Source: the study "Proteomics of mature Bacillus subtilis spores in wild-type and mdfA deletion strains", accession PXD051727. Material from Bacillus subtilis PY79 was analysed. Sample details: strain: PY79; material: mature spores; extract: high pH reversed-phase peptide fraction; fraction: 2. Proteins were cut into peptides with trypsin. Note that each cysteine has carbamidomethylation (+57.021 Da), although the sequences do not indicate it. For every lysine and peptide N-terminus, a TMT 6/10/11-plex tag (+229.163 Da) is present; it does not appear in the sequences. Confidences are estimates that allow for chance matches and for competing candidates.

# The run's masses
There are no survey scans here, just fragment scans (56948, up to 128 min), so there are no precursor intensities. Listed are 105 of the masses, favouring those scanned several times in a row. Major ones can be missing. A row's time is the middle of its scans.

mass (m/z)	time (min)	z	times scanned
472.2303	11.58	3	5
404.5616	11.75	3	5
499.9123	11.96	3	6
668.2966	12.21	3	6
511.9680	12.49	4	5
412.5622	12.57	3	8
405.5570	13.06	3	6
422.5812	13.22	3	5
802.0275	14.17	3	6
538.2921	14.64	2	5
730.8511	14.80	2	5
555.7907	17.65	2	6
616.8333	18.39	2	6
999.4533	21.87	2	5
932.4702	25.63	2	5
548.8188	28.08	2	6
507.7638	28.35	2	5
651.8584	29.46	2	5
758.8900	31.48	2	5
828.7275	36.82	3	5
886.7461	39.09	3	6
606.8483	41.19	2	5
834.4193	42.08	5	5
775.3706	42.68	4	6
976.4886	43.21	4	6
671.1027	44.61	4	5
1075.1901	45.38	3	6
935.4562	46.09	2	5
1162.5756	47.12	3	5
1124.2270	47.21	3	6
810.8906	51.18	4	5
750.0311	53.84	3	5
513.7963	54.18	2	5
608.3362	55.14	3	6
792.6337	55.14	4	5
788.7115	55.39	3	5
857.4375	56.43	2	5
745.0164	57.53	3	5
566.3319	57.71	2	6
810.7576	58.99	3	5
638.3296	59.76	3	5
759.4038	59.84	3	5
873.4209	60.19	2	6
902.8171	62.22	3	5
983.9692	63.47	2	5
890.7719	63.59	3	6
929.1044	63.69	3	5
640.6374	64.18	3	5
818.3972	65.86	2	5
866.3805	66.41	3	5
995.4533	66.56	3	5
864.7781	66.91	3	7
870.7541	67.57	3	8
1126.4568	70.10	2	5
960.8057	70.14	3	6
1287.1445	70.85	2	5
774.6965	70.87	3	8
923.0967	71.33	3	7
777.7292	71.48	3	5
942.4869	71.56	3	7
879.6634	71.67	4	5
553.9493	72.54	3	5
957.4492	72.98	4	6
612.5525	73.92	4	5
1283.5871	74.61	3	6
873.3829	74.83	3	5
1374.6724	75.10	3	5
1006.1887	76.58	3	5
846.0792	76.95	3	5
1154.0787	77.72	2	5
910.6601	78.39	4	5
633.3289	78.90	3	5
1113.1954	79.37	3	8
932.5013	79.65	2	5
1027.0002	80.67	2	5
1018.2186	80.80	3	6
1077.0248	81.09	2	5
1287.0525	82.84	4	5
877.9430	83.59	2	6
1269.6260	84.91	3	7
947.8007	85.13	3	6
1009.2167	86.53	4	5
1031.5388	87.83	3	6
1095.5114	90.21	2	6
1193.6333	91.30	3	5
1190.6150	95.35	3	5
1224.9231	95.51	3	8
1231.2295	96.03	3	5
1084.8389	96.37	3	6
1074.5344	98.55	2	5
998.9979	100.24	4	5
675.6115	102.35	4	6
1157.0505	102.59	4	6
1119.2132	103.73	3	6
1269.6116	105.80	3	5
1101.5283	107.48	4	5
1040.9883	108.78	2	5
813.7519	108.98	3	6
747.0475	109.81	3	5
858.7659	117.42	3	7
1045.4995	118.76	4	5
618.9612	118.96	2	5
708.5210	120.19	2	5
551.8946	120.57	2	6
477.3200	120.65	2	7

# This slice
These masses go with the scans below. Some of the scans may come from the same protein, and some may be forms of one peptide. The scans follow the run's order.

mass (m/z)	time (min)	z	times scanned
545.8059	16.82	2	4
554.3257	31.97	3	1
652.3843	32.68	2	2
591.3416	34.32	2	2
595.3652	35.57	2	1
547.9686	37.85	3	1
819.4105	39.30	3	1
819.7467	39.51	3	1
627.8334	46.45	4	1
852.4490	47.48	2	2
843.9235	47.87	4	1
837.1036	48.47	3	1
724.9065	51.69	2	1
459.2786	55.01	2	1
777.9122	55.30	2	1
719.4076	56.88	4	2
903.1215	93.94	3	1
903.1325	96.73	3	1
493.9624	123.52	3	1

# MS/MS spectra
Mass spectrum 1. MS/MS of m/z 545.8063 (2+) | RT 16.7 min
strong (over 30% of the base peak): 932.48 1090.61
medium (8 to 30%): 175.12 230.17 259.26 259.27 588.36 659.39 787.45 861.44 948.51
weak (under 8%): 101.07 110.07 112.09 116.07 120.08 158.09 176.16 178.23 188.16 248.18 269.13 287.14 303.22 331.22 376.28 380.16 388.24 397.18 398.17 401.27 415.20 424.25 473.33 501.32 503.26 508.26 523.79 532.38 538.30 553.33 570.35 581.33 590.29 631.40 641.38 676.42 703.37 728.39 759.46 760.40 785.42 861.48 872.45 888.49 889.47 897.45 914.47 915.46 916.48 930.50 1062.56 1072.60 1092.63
Ions assigned:
175.12 → y1
503.26 → y4
590.29 → y5
703.37 → y6
760.40 → y7
331.22 → b1
388.24 → b2
501.32 → b3
588.36 → b4
659.39 → b5
787.45 → b6
158.09 → y1-NH3
287.14 → y2-NH3
415.20 → y3-NH3
570.35 → b4-H2O
641.38 → b5-H2O
303.22 → a1
473.33 → a3
631.40 → a5
759.46 → a6
1090.61 → precursor
101.07 → immonium Q
112.09 → immonium R-NH3
230.17 → cleaved tag
Putative peptide: TGISAQER (confidence 99%)
Source protein: Riboflavin biosynthesis protein RibBA (ribBA, P17620)

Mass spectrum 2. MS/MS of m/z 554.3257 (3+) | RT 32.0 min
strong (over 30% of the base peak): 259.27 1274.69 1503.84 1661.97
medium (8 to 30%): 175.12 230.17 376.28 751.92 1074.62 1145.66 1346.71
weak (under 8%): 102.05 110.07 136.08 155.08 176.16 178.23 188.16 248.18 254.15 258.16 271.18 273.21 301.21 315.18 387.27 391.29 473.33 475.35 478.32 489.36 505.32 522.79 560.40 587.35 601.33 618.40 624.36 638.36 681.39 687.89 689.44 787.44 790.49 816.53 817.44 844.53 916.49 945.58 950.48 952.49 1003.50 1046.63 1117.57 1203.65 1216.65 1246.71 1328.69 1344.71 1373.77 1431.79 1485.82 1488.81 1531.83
Ions assigned:
175.12 → y1
387.27 → y3
587.35 → y5
817.44 → y7
1003.50 → y9
301.21 → b1
844.53 → b4
945.58 → b5
1074.62 → b6
1145.66 → b7
1274.69 → b8
1373.77 → b9
271.18 → y2-NH3
273.21 → a1
816.53 → a4
1046.63 → a6
1246.71 → a8
102.05 → immonium E
230.17 → cleaved tag
Putative peptide: AKGETEAEVIR (confidence 99%)
Source protein: Flotillin-like protein FloT (floT, O32076)

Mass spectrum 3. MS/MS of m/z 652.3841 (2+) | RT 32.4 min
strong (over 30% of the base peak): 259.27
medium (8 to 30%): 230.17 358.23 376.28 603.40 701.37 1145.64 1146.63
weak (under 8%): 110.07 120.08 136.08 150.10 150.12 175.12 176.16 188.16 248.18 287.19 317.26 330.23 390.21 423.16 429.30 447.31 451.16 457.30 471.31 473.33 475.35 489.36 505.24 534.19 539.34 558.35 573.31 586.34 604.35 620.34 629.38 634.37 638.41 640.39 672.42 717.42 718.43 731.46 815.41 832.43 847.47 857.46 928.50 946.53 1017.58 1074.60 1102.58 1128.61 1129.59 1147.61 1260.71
Ions assigned:
376.28 → y1
447.31 → y2
358.23 → b1
471.31 → b2
857.46 → b5
928.50 → b6
429.30 → y2-H2O
558.35 → y3-NH3
330.23 → a1
230.17 → cleaved tag
Putative peptide: QLEEQAK (confidence 35%) or QLAEADAK (confidence 20%) or anything else (confidence 45%)
The evidence is split between these peptides.

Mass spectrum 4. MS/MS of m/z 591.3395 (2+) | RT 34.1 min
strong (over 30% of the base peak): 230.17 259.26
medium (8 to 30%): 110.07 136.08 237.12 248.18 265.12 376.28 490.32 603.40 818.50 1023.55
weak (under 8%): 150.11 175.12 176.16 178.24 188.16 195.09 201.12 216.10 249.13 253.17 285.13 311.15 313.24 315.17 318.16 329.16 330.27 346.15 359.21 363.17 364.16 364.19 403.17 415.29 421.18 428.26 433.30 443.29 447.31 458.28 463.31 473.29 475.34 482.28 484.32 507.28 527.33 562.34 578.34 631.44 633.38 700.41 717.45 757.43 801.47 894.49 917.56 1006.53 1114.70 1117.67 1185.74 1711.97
Ions assigned:
175.12 → y1
482.28 → y4
359.21 → b1
458.28 → b2
700.41 → b4
757.43 → b5
894.49 → b6
110.07 → immonium H
230.17 → cleaved tag
Putative peptide: EVLEGHLR (confidence 75%) or anything else (confidence 25%)
Source protein: Flotillin-like protein FloT (floT, O32076), if the peptide is right

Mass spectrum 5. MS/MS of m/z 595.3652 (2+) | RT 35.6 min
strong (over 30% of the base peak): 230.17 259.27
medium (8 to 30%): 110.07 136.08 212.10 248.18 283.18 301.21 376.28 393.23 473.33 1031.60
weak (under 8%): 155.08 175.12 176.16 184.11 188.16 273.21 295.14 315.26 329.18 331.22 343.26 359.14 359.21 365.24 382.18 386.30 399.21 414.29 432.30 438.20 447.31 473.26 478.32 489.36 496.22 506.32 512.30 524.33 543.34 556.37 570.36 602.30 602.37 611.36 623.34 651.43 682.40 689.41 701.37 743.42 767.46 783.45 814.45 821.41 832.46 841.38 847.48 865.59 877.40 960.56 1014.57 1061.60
Ions assigned:
376.28 → y1
447.31 → y2
847.48 → y6
343.26 → b1
414.29 → b2
543.34 → b3
743.42 → b5
814.45 → b6
315.26 → a1
386.30 → a2
230.17 → cleaved tag
Putative peptide: LAEAEAK (confidence 90%)
Source protein: Flotillin-like protein FloT (floT, O32076) (or a close relative)

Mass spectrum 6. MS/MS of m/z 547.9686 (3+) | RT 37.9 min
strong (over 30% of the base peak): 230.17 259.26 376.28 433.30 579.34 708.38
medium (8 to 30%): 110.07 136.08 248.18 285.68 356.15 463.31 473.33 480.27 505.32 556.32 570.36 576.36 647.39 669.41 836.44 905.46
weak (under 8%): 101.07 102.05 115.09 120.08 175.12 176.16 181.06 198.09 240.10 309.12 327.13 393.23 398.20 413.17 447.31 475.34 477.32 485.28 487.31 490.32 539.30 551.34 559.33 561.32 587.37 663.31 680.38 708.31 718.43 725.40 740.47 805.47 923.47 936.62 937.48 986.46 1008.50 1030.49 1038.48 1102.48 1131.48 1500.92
Ions assigned:
376.28 → y1
505.32 → y2
576.36 → y3
647.39 → y4
718.43 → y5
805.47 → y6
393.23 → b1
480.27 → b2
579.34 → b3
708.38 → b4
836.44 → b5
923.47 → b6
487.31 → y2-H2O
559.33 → y3-NH3
561.32 → b3-H2O
905.46 → b6-H2O
551.34 → a3
680.38 → a4
101.07 → immonium Q
102.05 → immonium E
136.08 → immonium Y
230.17 → cleaved tag
Putative peptide: YSVEQSAAAEK picked at isotope +1 (confidence 99%)
Source protein: Flotillin-like protein FloT (floT, O32076)

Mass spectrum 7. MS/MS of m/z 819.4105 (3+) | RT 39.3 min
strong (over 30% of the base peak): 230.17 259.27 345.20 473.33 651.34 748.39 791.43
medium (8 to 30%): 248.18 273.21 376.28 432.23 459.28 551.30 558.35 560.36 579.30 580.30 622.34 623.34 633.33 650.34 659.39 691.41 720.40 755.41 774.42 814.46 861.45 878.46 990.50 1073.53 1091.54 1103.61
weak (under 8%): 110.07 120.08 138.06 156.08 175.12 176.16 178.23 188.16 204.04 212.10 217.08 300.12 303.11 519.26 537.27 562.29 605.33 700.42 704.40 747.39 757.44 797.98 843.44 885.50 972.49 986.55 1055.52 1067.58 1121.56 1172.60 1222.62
Ions assigned:
376.28 → y1
473.33 → y2
560.36 → y3
878.46 → y7
459.28 → b3
558.35 → b4
659.39 → b5
774.42 → b6
861.45 → b7
990.50 → b8
1091.54 → b9
345.20 → y4-H2O^2
700.42 → y5-CH4SO
747.39 → y5-NH3
757.44 → y6-CH4SO
814.46 → y7-CH4SO
885.50 → y8-CH4SO
986.55 → y9-CH4SO
843.44 → b7-H2O
972.49 → b8-H2O
1073.53 → b9-H2O
1172.60 → b10-H2O
273.21 → a1
230.17 → cleaved tag
Putative peptide: AASVTDSETVSETAGGGM(+15.99)SPK (confidence 99%)
Source protein: Teichuronic acid biosynthesis protein TuaF (tuaF, O32269)

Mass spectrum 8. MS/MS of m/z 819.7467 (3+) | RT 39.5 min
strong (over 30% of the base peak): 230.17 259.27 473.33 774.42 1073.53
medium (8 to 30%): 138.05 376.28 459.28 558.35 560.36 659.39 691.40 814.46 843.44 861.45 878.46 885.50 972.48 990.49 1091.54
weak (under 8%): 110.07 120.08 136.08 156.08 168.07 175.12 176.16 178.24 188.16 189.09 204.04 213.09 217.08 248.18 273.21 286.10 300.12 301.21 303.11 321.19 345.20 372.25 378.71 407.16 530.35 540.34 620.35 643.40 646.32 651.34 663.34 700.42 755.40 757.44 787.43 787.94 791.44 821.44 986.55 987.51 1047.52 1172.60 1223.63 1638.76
Ions assigned:
376.28 → y1
473.33 → y2
560.36 → y3
821.44 → y6
878.46 → y7
301.21 → b1
372.25 → b2
459.28 → b3
558.35 → b4
659.39 → b5
774.42 → b6
861.45 → b7
990.49 → b8
1091.54 → b9
643.40 → y4-CH4SO
345.20 → y4-H2O^2
700.42 → y5-CH4SO
757.44 → y6-CH4SO
814.46 → y7-CH4SO
885.50 → y8-CH4SO
986.55 → y9-CH4SO
540.34 → b4-H2O
843.44 → b7-H2O
972.48 → b8-H2O
1073.53 → b9-H2O
1172.60 → b10-H2O
273.21 → a1
530.35 → a4
189.09 → internal TD-CO
217.08 → internal TD
230.17 → cleaved tag
Putative peptide: AASVTDSETVSETAGGGM(+15.99)SPK picked at isotope +1 (confidence 99%)
Source protein: Teichuronic acid biosynthesis protein TuaF (tuaF, O32269)

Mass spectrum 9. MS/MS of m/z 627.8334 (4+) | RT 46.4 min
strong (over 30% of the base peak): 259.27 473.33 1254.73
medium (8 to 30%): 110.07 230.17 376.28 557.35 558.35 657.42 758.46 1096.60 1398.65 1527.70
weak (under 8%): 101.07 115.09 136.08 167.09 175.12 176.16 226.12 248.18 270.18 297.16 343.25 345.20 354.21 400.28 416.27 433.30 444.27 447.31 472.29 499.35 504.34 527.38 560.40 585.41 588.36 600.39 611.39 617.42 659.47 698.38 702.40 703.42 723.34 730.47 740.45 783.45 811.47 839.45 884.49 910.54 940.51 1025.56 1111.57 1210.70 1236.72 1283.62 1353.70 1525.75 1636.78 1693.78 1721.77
Ions assigned:
376.28 → y1
473.33 → y2
588.36 → y3
702.40 → y4
940.51 → y6
1111.57 → y8
1353.70 → y10
1525.75 → y12
343.25 → b1
558.35 → b4
657.42 → b5
758.46 → b6
1636.78 → y13-NH3
740.45 → b6-H2O
730.47 → a6
101.07 → immonium Q
110.07 → immonium H
230.17 → cleaved tag
Putative peptide: LTGGVTPQGDLEGNTHNDPK (confidence 99%)
Source protein: Small, acid-soluble spore protein L (sspL, Q7WY66)
Likely co-fragmented peptide: DVIPETPVR, 2+, precursor 627.87. Ions: y1 175.12, b2 444.27, y4 472.29, b3 557.35, y6 698.38, b5 783.45, y7 811.47, b6 884.49, y8 910.54

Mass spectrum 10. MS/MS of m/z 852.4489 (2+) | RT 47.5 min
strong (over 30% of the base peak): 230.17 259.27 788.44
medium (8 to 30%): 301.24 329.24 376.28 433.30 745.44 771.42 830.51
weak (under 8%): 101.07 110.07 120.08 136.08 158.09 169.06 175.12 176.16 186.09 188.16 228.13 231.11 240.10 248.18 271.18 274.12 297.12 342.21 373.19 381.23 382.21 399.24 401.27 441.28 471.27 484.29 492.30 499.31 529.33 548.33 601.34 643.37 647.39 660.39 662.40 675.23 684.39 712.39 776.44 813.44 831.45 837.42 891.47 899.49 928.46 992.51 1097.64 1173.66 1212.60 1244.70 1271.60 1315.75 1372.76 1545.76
Ions assigned:
376.28 → y1
433.30 → y2
548.33 → y3
647.39 → y4
776.44 → y5
891.47 → y6
992.51 → y7
1212.60 → y9
329.24 → b1
492.30 → b2
712.39 → b4
813.44 → b5
928.46 → b6
1271.60 → b9
301.24 → a1
684.39 → a4
136.08 → immonium Y
230.17 → cleaved tag
Putative peptide: VYGYTN(+0.98)EVDGK (confidence 99%)
Source protein: Riboflavin biosynthesis protein RibBA (ribBA, P17620)

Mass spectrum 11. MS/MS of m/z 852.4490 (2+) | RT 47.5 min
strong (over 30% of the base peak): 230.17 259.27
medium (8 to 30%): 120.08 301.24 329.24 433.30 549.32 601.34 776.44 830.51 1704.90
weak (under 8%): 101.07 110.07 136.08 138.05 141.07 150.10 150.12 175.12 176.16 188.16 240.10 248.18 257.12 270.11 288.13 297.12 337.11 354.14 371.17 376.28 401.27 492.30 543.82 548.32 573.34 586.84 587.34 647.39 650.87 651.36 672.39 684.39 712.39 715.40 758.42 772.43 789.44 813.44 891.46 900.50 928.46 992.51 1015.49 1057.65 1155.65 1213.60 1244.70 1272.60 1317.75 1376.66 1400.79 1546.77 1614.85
The same precursor as scan 10 and at about the same time. Recurring here: that scan's b6, y1, y2, y3, y4, y5, y6 and y7.
Ions assigned:
376.28 → y1
433.30 → y2
548.32 → y3
647.39 → y4
776.44 → y5
891.46 → y6
992.51 → y7
329.24 → b1
492.30 → b2
549.32 → b3
712.39 → b4
813.44 → b5
928.46 → b6
758.42 → y5-H2O
301.24 → a1
684.39 → a4
136.08 → immonium Y
230.17 → cleaved tag
Putative peptide: VYGYTN(+0.98)EVDGK (confidence 99%)
Source protein: Riboflavin biosynthesis protein RibBA (ribBA, P17620)

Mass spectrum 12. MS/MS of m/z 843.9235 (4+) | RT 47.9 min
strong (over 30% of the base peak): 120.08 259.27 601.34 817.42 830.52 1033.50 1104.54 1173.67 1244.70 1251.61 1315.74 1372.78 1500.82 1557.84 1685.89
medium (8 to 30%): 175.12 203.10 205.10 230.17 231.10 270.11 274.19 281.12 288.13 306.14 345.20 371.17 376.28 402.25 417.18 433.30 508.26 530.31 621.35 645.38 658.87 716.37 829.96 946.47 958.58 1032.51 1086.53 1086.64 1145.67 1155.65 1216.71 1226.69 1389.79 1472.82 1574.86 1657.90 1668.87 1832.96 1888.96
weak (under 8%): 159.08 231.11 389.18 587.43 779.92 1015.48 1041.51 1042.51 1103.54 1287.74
Ions assigned: none made
Putative peptide: none found

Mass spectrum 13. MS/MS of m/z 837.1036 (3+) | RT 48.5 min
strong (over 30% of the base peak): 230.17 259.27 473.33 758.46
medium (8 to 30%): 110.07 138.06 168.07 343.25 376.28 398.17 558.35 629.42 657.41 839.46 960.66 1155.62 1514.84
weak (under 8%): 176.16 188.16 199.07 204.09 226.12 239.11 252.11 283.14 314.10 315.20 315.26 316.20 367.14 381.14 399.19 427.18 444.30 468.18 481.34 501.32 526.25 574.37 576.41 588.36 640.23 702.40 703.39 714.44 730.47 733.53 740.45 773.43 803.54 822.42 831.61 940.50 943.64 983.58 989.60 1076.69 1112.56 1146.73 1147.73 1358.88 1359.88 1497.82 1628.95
Compared with scan 9, this peptide measures about 0.98 Da heavier. Shared peaks include scan 9's b4, b5, b6, y1, y2, y3, y4 and y6. Shifted by that mass: scan 9's y8 to 1112.56.
Ions assigned:
376.28 → y1
473.33 → y2
588.36 → y3
702.40 → y4
839.46 → y5
940.50 → y6
1112.56 → y8
343.25 → b1
444.30 → b2
501.32 → b3
558.35 → b4
657.41 → b5
758.46 → b6
983.58 → b8
1155.62 → b10
822.42 → y5-NH3
740.45 → b6-H2O
315.26 → a1
629.42 → a5
730.47 → a6
226.12 → internal PQ
239.11 → internal TH
252.11 → internal HN
283.14 → internal PQG
367.14 → internal HND
398.17 → internal PQGD
468.18 → internal N(+0.98)THN
110.07 → immonium H
230.17 → cleaved tag
Putative peptide: LTGGVTPQGDLEGN(+0.98)THNDPK (confidence 95%)
Source protein: Small, acid-soluble spore protein L (sspL, Q7WY66)

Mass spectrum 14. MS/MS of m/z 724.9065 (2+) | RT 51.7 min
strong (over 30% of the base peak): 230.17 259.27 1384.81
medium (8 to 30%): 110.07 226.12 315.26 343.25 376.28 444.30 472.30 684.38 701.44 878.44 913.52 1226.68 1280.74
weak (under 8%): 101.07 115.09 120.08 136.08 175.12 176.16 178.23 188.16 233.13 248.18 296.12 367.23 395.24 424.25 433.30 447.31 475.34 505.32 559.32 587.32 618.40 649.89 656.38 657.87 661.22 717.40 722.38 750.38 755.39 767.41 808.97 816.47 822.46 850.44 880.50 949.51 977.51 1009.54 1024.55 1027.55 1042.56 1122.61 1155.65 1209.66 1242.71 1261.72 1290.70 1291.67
Ions assigned:
376.28 → y1
505.32 → y2
618.40 → y3
977.51 → y6
343.25 → b1
472.30 → b2
684.38 → b4
701.44 → y4-CH4SO
816.47 → y5-CH4SO
913.52 → y6-CH4SO
1042.56 → y7-CH4SO
767.41 → b5-CH4SO
880.50 → b6-CH4SO
1009.54 → b7-CH4SO
315.26 → a1
444.30 → a2
656.38 → a4
230.17 → cleaved tag
Putative peptide: LEPDM(+15.99)LEK (confidence 99%)
Source protein: Uncharacterized HTH-type transcriptional regulator FruR (fruR, O31713)

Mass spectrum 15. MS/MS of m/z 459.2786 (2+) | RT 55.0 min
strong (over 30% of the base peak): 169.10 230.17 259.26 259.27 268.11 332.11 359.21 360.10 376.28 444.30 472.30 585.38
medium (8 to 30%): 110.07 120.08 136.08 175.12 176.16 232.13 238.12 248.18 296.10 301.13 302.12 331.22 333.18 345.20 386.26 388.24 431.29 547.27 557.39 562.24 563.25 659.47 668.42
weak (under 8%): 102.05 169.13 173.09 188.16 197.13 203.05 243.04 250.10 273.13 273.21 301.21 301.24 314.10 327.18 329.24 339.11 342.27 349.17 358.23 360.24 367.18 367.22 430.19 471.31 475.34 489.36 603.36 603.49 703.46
Ions assigned: none made
Putative peptide: unidentified

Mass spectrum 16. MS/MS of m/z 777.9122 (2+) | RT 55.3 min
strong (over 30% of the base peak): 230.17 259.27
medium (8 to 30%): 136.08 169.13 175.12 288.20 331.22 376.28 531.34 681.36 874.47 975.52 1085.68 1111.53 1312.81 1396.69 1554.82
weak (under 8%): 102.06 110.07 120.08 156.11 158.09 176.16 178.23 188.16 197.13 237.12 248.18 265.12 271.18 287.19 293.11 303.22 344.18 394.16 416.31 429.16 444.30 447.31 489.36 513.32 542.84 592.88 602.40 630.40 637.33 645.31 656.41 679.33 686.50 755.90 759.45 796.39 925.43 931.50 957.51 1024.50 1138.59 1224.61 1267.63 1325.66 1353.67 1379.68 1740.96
Ions assigned:
175.12 → y1
288.20 → y2
681.36 → y5
796.39 → y6
925.43 → y7
1024.50 → y8
1111.53 → y9
1224.61 → y10
331.22 → b1
444.30 → b2
531.34 → b3
630.40 → b4
759.45 → b5
874.47 → b6
975.52 → b7
1138.59 → b8
1267.63 → b9
158.09 → y1-NH3
271.18 → y2-NH3
513.32 → b3-H2O
957.51 → b7-H2O
303.22 → a1
416.31 → a2
1554.82 → precursor
394.16 → internal TYE
102.06 → immonium E
136.08 → immonium Y
230.17 → cleaved tag
Putative peptide: TISVEDTYEIR (confidence 99%)
Source protein: Uncharacterized N-acetyltransferase YitI (yitI, O06744)

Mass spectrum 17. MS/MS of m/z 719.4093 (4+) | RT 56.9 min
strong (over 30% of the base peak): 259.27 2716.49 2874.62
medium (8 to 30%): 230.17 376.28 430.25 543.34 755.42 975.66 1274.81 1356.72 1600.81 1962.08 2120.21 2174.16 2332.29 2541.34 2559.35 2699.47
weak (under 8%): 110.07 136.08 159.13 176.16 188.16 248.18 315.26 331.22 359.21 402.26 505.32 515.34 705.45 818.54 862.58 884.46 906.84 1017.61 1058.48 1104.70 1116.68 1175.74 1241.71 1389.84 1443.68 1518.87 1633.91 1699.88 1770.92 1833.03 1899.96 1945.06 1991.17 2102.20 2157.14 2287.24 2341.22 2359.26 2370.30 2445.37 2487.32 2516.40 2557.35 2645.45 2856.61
Ions assigned:
376.28 → y1
505.32 → y2
862.58 → y3
975.66 → y4
1104.70 → y5
1175.74 → y6
1274.81 → y7
1389.84 → y8
1518.87 → y9
1633.91 → y10
1991.17 → y11
2120.21 → y12
2332.29 → y14
2445.37 → y15
2516.40 → y16
359.21 → b1
430.25 → b2
543.34 → b3
755.42 → b5
884.46 → b6
1241.71 → b7
1600.81 → b10
1699.88 → b11
1770.92 → b12
1899.96 → b13
2370.30 → b15
2102.20 → y12-H2O
331.22 → a1
402.26 → a2
515.34 → a3
2874.62 → precursor
230.17 → cleaved tag
Putative peptide: EALPDEKDEDVAEIKEK (confidence 99%)
Source protein: Teichuronic acid biosynthesis protein TuaF (tuaF, O32269)

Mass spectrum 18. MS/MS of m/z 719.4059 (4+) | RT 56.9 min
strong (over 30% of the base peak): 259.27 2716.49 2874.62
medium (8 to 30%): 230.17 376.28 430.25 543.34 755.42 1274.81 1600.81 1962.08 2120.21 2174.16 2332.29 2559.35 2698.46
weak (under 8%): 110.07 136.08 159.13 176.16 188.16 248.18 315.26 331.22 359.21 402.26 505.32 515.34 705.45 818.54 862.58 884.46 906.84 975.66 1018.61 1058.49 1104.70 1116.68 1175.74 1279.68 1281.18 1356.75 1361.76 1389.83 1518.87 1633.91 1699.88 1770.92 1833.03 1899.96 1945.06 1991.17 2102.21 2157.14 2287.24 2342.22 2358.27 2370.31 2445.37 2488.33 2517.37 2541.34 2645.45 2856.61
The same precursor as scan 17 and at about the same time. Shared peaks include scan 17's y7, y8, y9, y10, y11, y12, y14 and y15.
Ions assigned:
376.28 → y1
505.32 → y2
862.58 → y3
975.66 → y4
1104.70 → y5
1175.74 → y6
1274.81 → y7
1389.83 → y8
1518.87 → y9
1633.91 → y10
1991.17 → y11
2120.21 → y12
2332.29 → y14
2445.37 → y15
359.21 → b1
430.25 → b2
543.34 → b3
755.42 → b5
884.46 → b6
1356.75 → b8
1600.81 → b10
1699.88 → b11
1770.92 → b12
1899.96 → b13
2370.31 → b15
2102.21 → y12-H2O
331.22 → a1
402.26 → a2
515.34 → a3
2874.62 → precursor
230.17 → cleaved tag
Putative peptide: EALPDEKDEDVAEIKEK (confidence 99%)
Source protein: Teichuronic acid biosynthesis protein TuaF (tuaF, O32269)

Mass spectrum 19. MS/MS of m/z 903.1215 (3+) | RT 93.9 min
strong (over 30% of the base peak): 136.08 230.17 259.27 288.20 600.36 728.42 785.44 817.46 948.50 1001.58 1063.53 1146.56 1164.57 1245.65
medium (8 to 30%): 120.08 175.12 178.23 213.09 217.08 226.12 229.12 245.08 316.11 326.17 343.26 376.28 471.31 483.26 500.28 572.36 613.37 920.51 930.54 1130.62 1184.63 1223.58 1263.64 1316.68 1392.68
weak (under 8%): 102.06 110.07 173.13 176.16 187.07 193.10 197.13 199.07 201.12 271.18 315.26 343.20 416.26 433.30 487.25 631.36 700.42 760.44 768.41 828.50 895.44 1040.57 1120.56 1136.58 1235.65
Ions assigned:
175.12 → y1
288.20 → y2
500.28 → y4
613.37 → y5
760.44 → y6
817.46 → y7
930.54 → y8
1001.58 → y9
1130.62 → y10
343.26 → b1
471.31 → b2
600.36 → b3
728.42 → b4
785.44 → b5
948.50 → b6
1063.53 → b7
1164.57 → b8
1263.64 → b9
1392.68 → b10
271.18 → y2-NH3
483.26 → y4-NH3
768.41 → b5-NH3
1146.56 → b8-H2O
315.26 → a1
572.36 → a3
700.42 → a4
920.51 → a6
1136.58 → a8
1235.65 → a9
173.13 → internal TV-CO
199.07 → internal DT-H2O
201.12 → internal TV
213.09 → internal PD
217.08 → internal DT
229.12 → internal VE
326.17 → internal LPD
102.06 → immonium E
120.08 → immonium F
136.08 → immonium Y
230.17 → cleaved tag
Putative peptide: LQEQGYDTVEANEALGFLPDLR (confidence 90%)
Source protein: Riboflavin biosynthesis protein RibBA (ribBA, P17620)

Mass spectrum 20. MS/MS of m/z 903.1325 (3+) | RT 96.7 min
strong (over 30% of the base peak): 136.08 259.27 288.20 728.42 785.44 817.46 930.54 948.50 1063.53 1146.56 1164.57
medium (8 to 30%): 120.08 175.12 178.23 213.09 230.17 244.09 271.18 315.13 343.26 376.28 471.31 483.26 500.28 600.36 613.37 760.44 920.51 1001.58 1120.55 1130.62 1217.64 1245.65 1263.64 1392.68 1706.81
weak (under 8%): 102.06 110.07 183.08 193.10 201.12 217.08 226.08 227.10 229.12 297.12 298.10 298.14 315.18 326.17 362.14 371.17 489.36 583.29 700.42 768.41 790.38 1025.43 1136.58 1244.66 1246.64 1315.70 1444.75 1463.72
The same precursor as scan 19, but 3 min later. Shared peaks include that scan's y2, y4, y5, y6, y7, y8, y9 and y10.
Ions assigned:
175.12 → y1
288.20 → y2
500.28 → y4
613.37 → y5
760.44 → y6
817.46 → y7
930.54 → y8
1001.58 → y9
1130.62 → y10
1244.66 → y11
1315.70 → y12
1444.75 → y13
343.26 → b1
471.31 → b2
600.36 → b3
728.42 → b4
785.44 → b5
948.50 → b6
1063.53 → b7
1164.57 → b8
1263.64 → b9
1392.68 → b10
1463.72 → b11
1706.81 → b13
271.18 → y2-NH3
483.26 → y4-NH3
768.41 → b5-NH3
1146.56 → b8-H2O
700.42 → a4
920.51 → a6
1136.58 → a8
201.12 → internal TV
213.09 → internal PD
217.08 → internal DT
226.08 → internal NE-H2O
229.12 → internal VE
244.09 → internal NE
297.12 → internal EQG-H2O
315.13 → internal EQG
326.17 → internal LPD
102.06 → immonium E
120.08 → immonium F
136.08 → immonium Y
230.17 → cleaved tag
Putative peptide: LQEQGYDTVEANEALGFLPDLR (confidence 99%)
Source protein: Riboflavin biosynthesis protein RibBA (ribBA, P17620)

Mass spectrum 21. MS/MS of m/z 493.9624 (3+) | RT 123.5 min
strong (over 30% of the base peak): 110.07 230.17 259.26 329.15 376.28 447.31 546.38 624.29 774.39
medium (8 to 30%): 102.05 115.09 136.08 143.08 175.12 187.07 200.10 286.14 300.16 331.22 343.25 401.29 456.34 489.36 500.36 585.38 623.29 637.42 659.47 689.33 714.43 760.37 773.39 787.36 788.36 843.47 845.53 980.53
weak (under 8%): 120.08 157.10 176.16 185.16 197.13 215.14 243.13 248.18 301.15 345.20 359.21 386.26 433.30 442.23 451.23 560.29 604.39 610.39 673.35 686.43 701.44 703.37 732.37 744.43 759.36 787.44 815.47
Ions assigned:
175.12 → y1
401.29 → y3
500.36 → y4
637.42 → y5
343.25 → b1
456.34 → b2
585.38 → b3
714.43 → b4
843.47 → b5
980.53 → b6
686.43 → a4
815.47 → a5
102.05 → immonium E
110.07 → immonium H
230.17 → cleaved tag
Putative peptide: ILEEEHVIIR (confidence 99%)
Source protein: Uncharacterized HTH-type transcriptional regulator YmfC (ymfC, O31761)

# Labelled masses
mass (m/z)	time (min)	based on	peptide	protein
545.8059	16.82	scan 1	TGISAQER	ribBA
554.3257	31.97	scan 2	AKGETEAEVIR	floT
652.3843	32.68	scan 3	QLEEQAK (only a guess)	-
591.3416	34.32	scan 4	EVLEGHLR (uncertain)	floT, if the peptide is right
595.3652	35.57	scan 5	LAEAEAK	floT (or a close relative)
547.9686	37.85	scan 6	YSVEQSAAAEK picked at isotope +1	floT
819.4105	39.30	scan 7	AASVTDSETVSETAGGGM(+15.99)SPK	tuaF
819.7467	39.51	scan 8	AASVTDSETVSETAGGGM(+15.99)SPK picked at isotope +1	tuaF
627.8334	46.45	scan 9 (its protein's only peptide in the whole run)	LTGGVTPQGDLEGNTHNDPK	sspL (rests on one peptide)
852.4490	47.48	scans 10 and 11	VYGYTN(+0.98)EVDGK	ribBA
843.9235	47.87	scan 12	unknown	-
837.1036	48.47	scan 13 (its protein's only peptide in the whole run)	LTGGVTPQGDLEGN(+0.98)THNDPK	sspL (rests on one peptide)
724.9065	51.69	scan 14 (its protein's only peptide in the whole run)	LEPDM(+15.99)LEK	fruR (rests on one peptide)
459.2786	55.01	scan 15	unknown	-
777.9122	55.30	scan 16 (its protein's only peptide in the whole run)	TISVEDTYEIR	yitI (rests on one peptide)
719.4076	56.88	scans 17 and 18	EALPDEKDEDVAEIKEK	tuaF
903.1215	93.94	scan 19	LQEQGYDTVEANEALGFLPDLR	ribBA
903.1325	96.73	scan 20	LQEQGYDTVEANEALGFLPDLR	ribBA
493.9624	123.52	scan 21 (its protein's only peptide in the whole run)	ILEEEHVIIR	ymfC (rests on one peptide)

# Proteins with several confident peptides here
- Scans 1, 10, 11, 19 and 20: 3 peptides of Riboflavin biosynthesis protein RibBA (ribBA, P17620). These scans cover residues 95-102, 221-231 and 309-330 of its 398 residues.
- Scans 2, 5 and 6: 3 peptides of Flotillin-like protein FloT (floT, O32076). These scans cover residues 327-337, 375-385 and 389-395 of its 509 residues. 1 of the peptides could also come from a close relative. Scan 4 may belong here too.
- Scans 7, 8, 17 and 18: 2 peptides of Teichuronic acid biosynthesis protein TuaF (tuaF, O32269). These scans cover residues 77-93 and 178-198 of its 226 residues.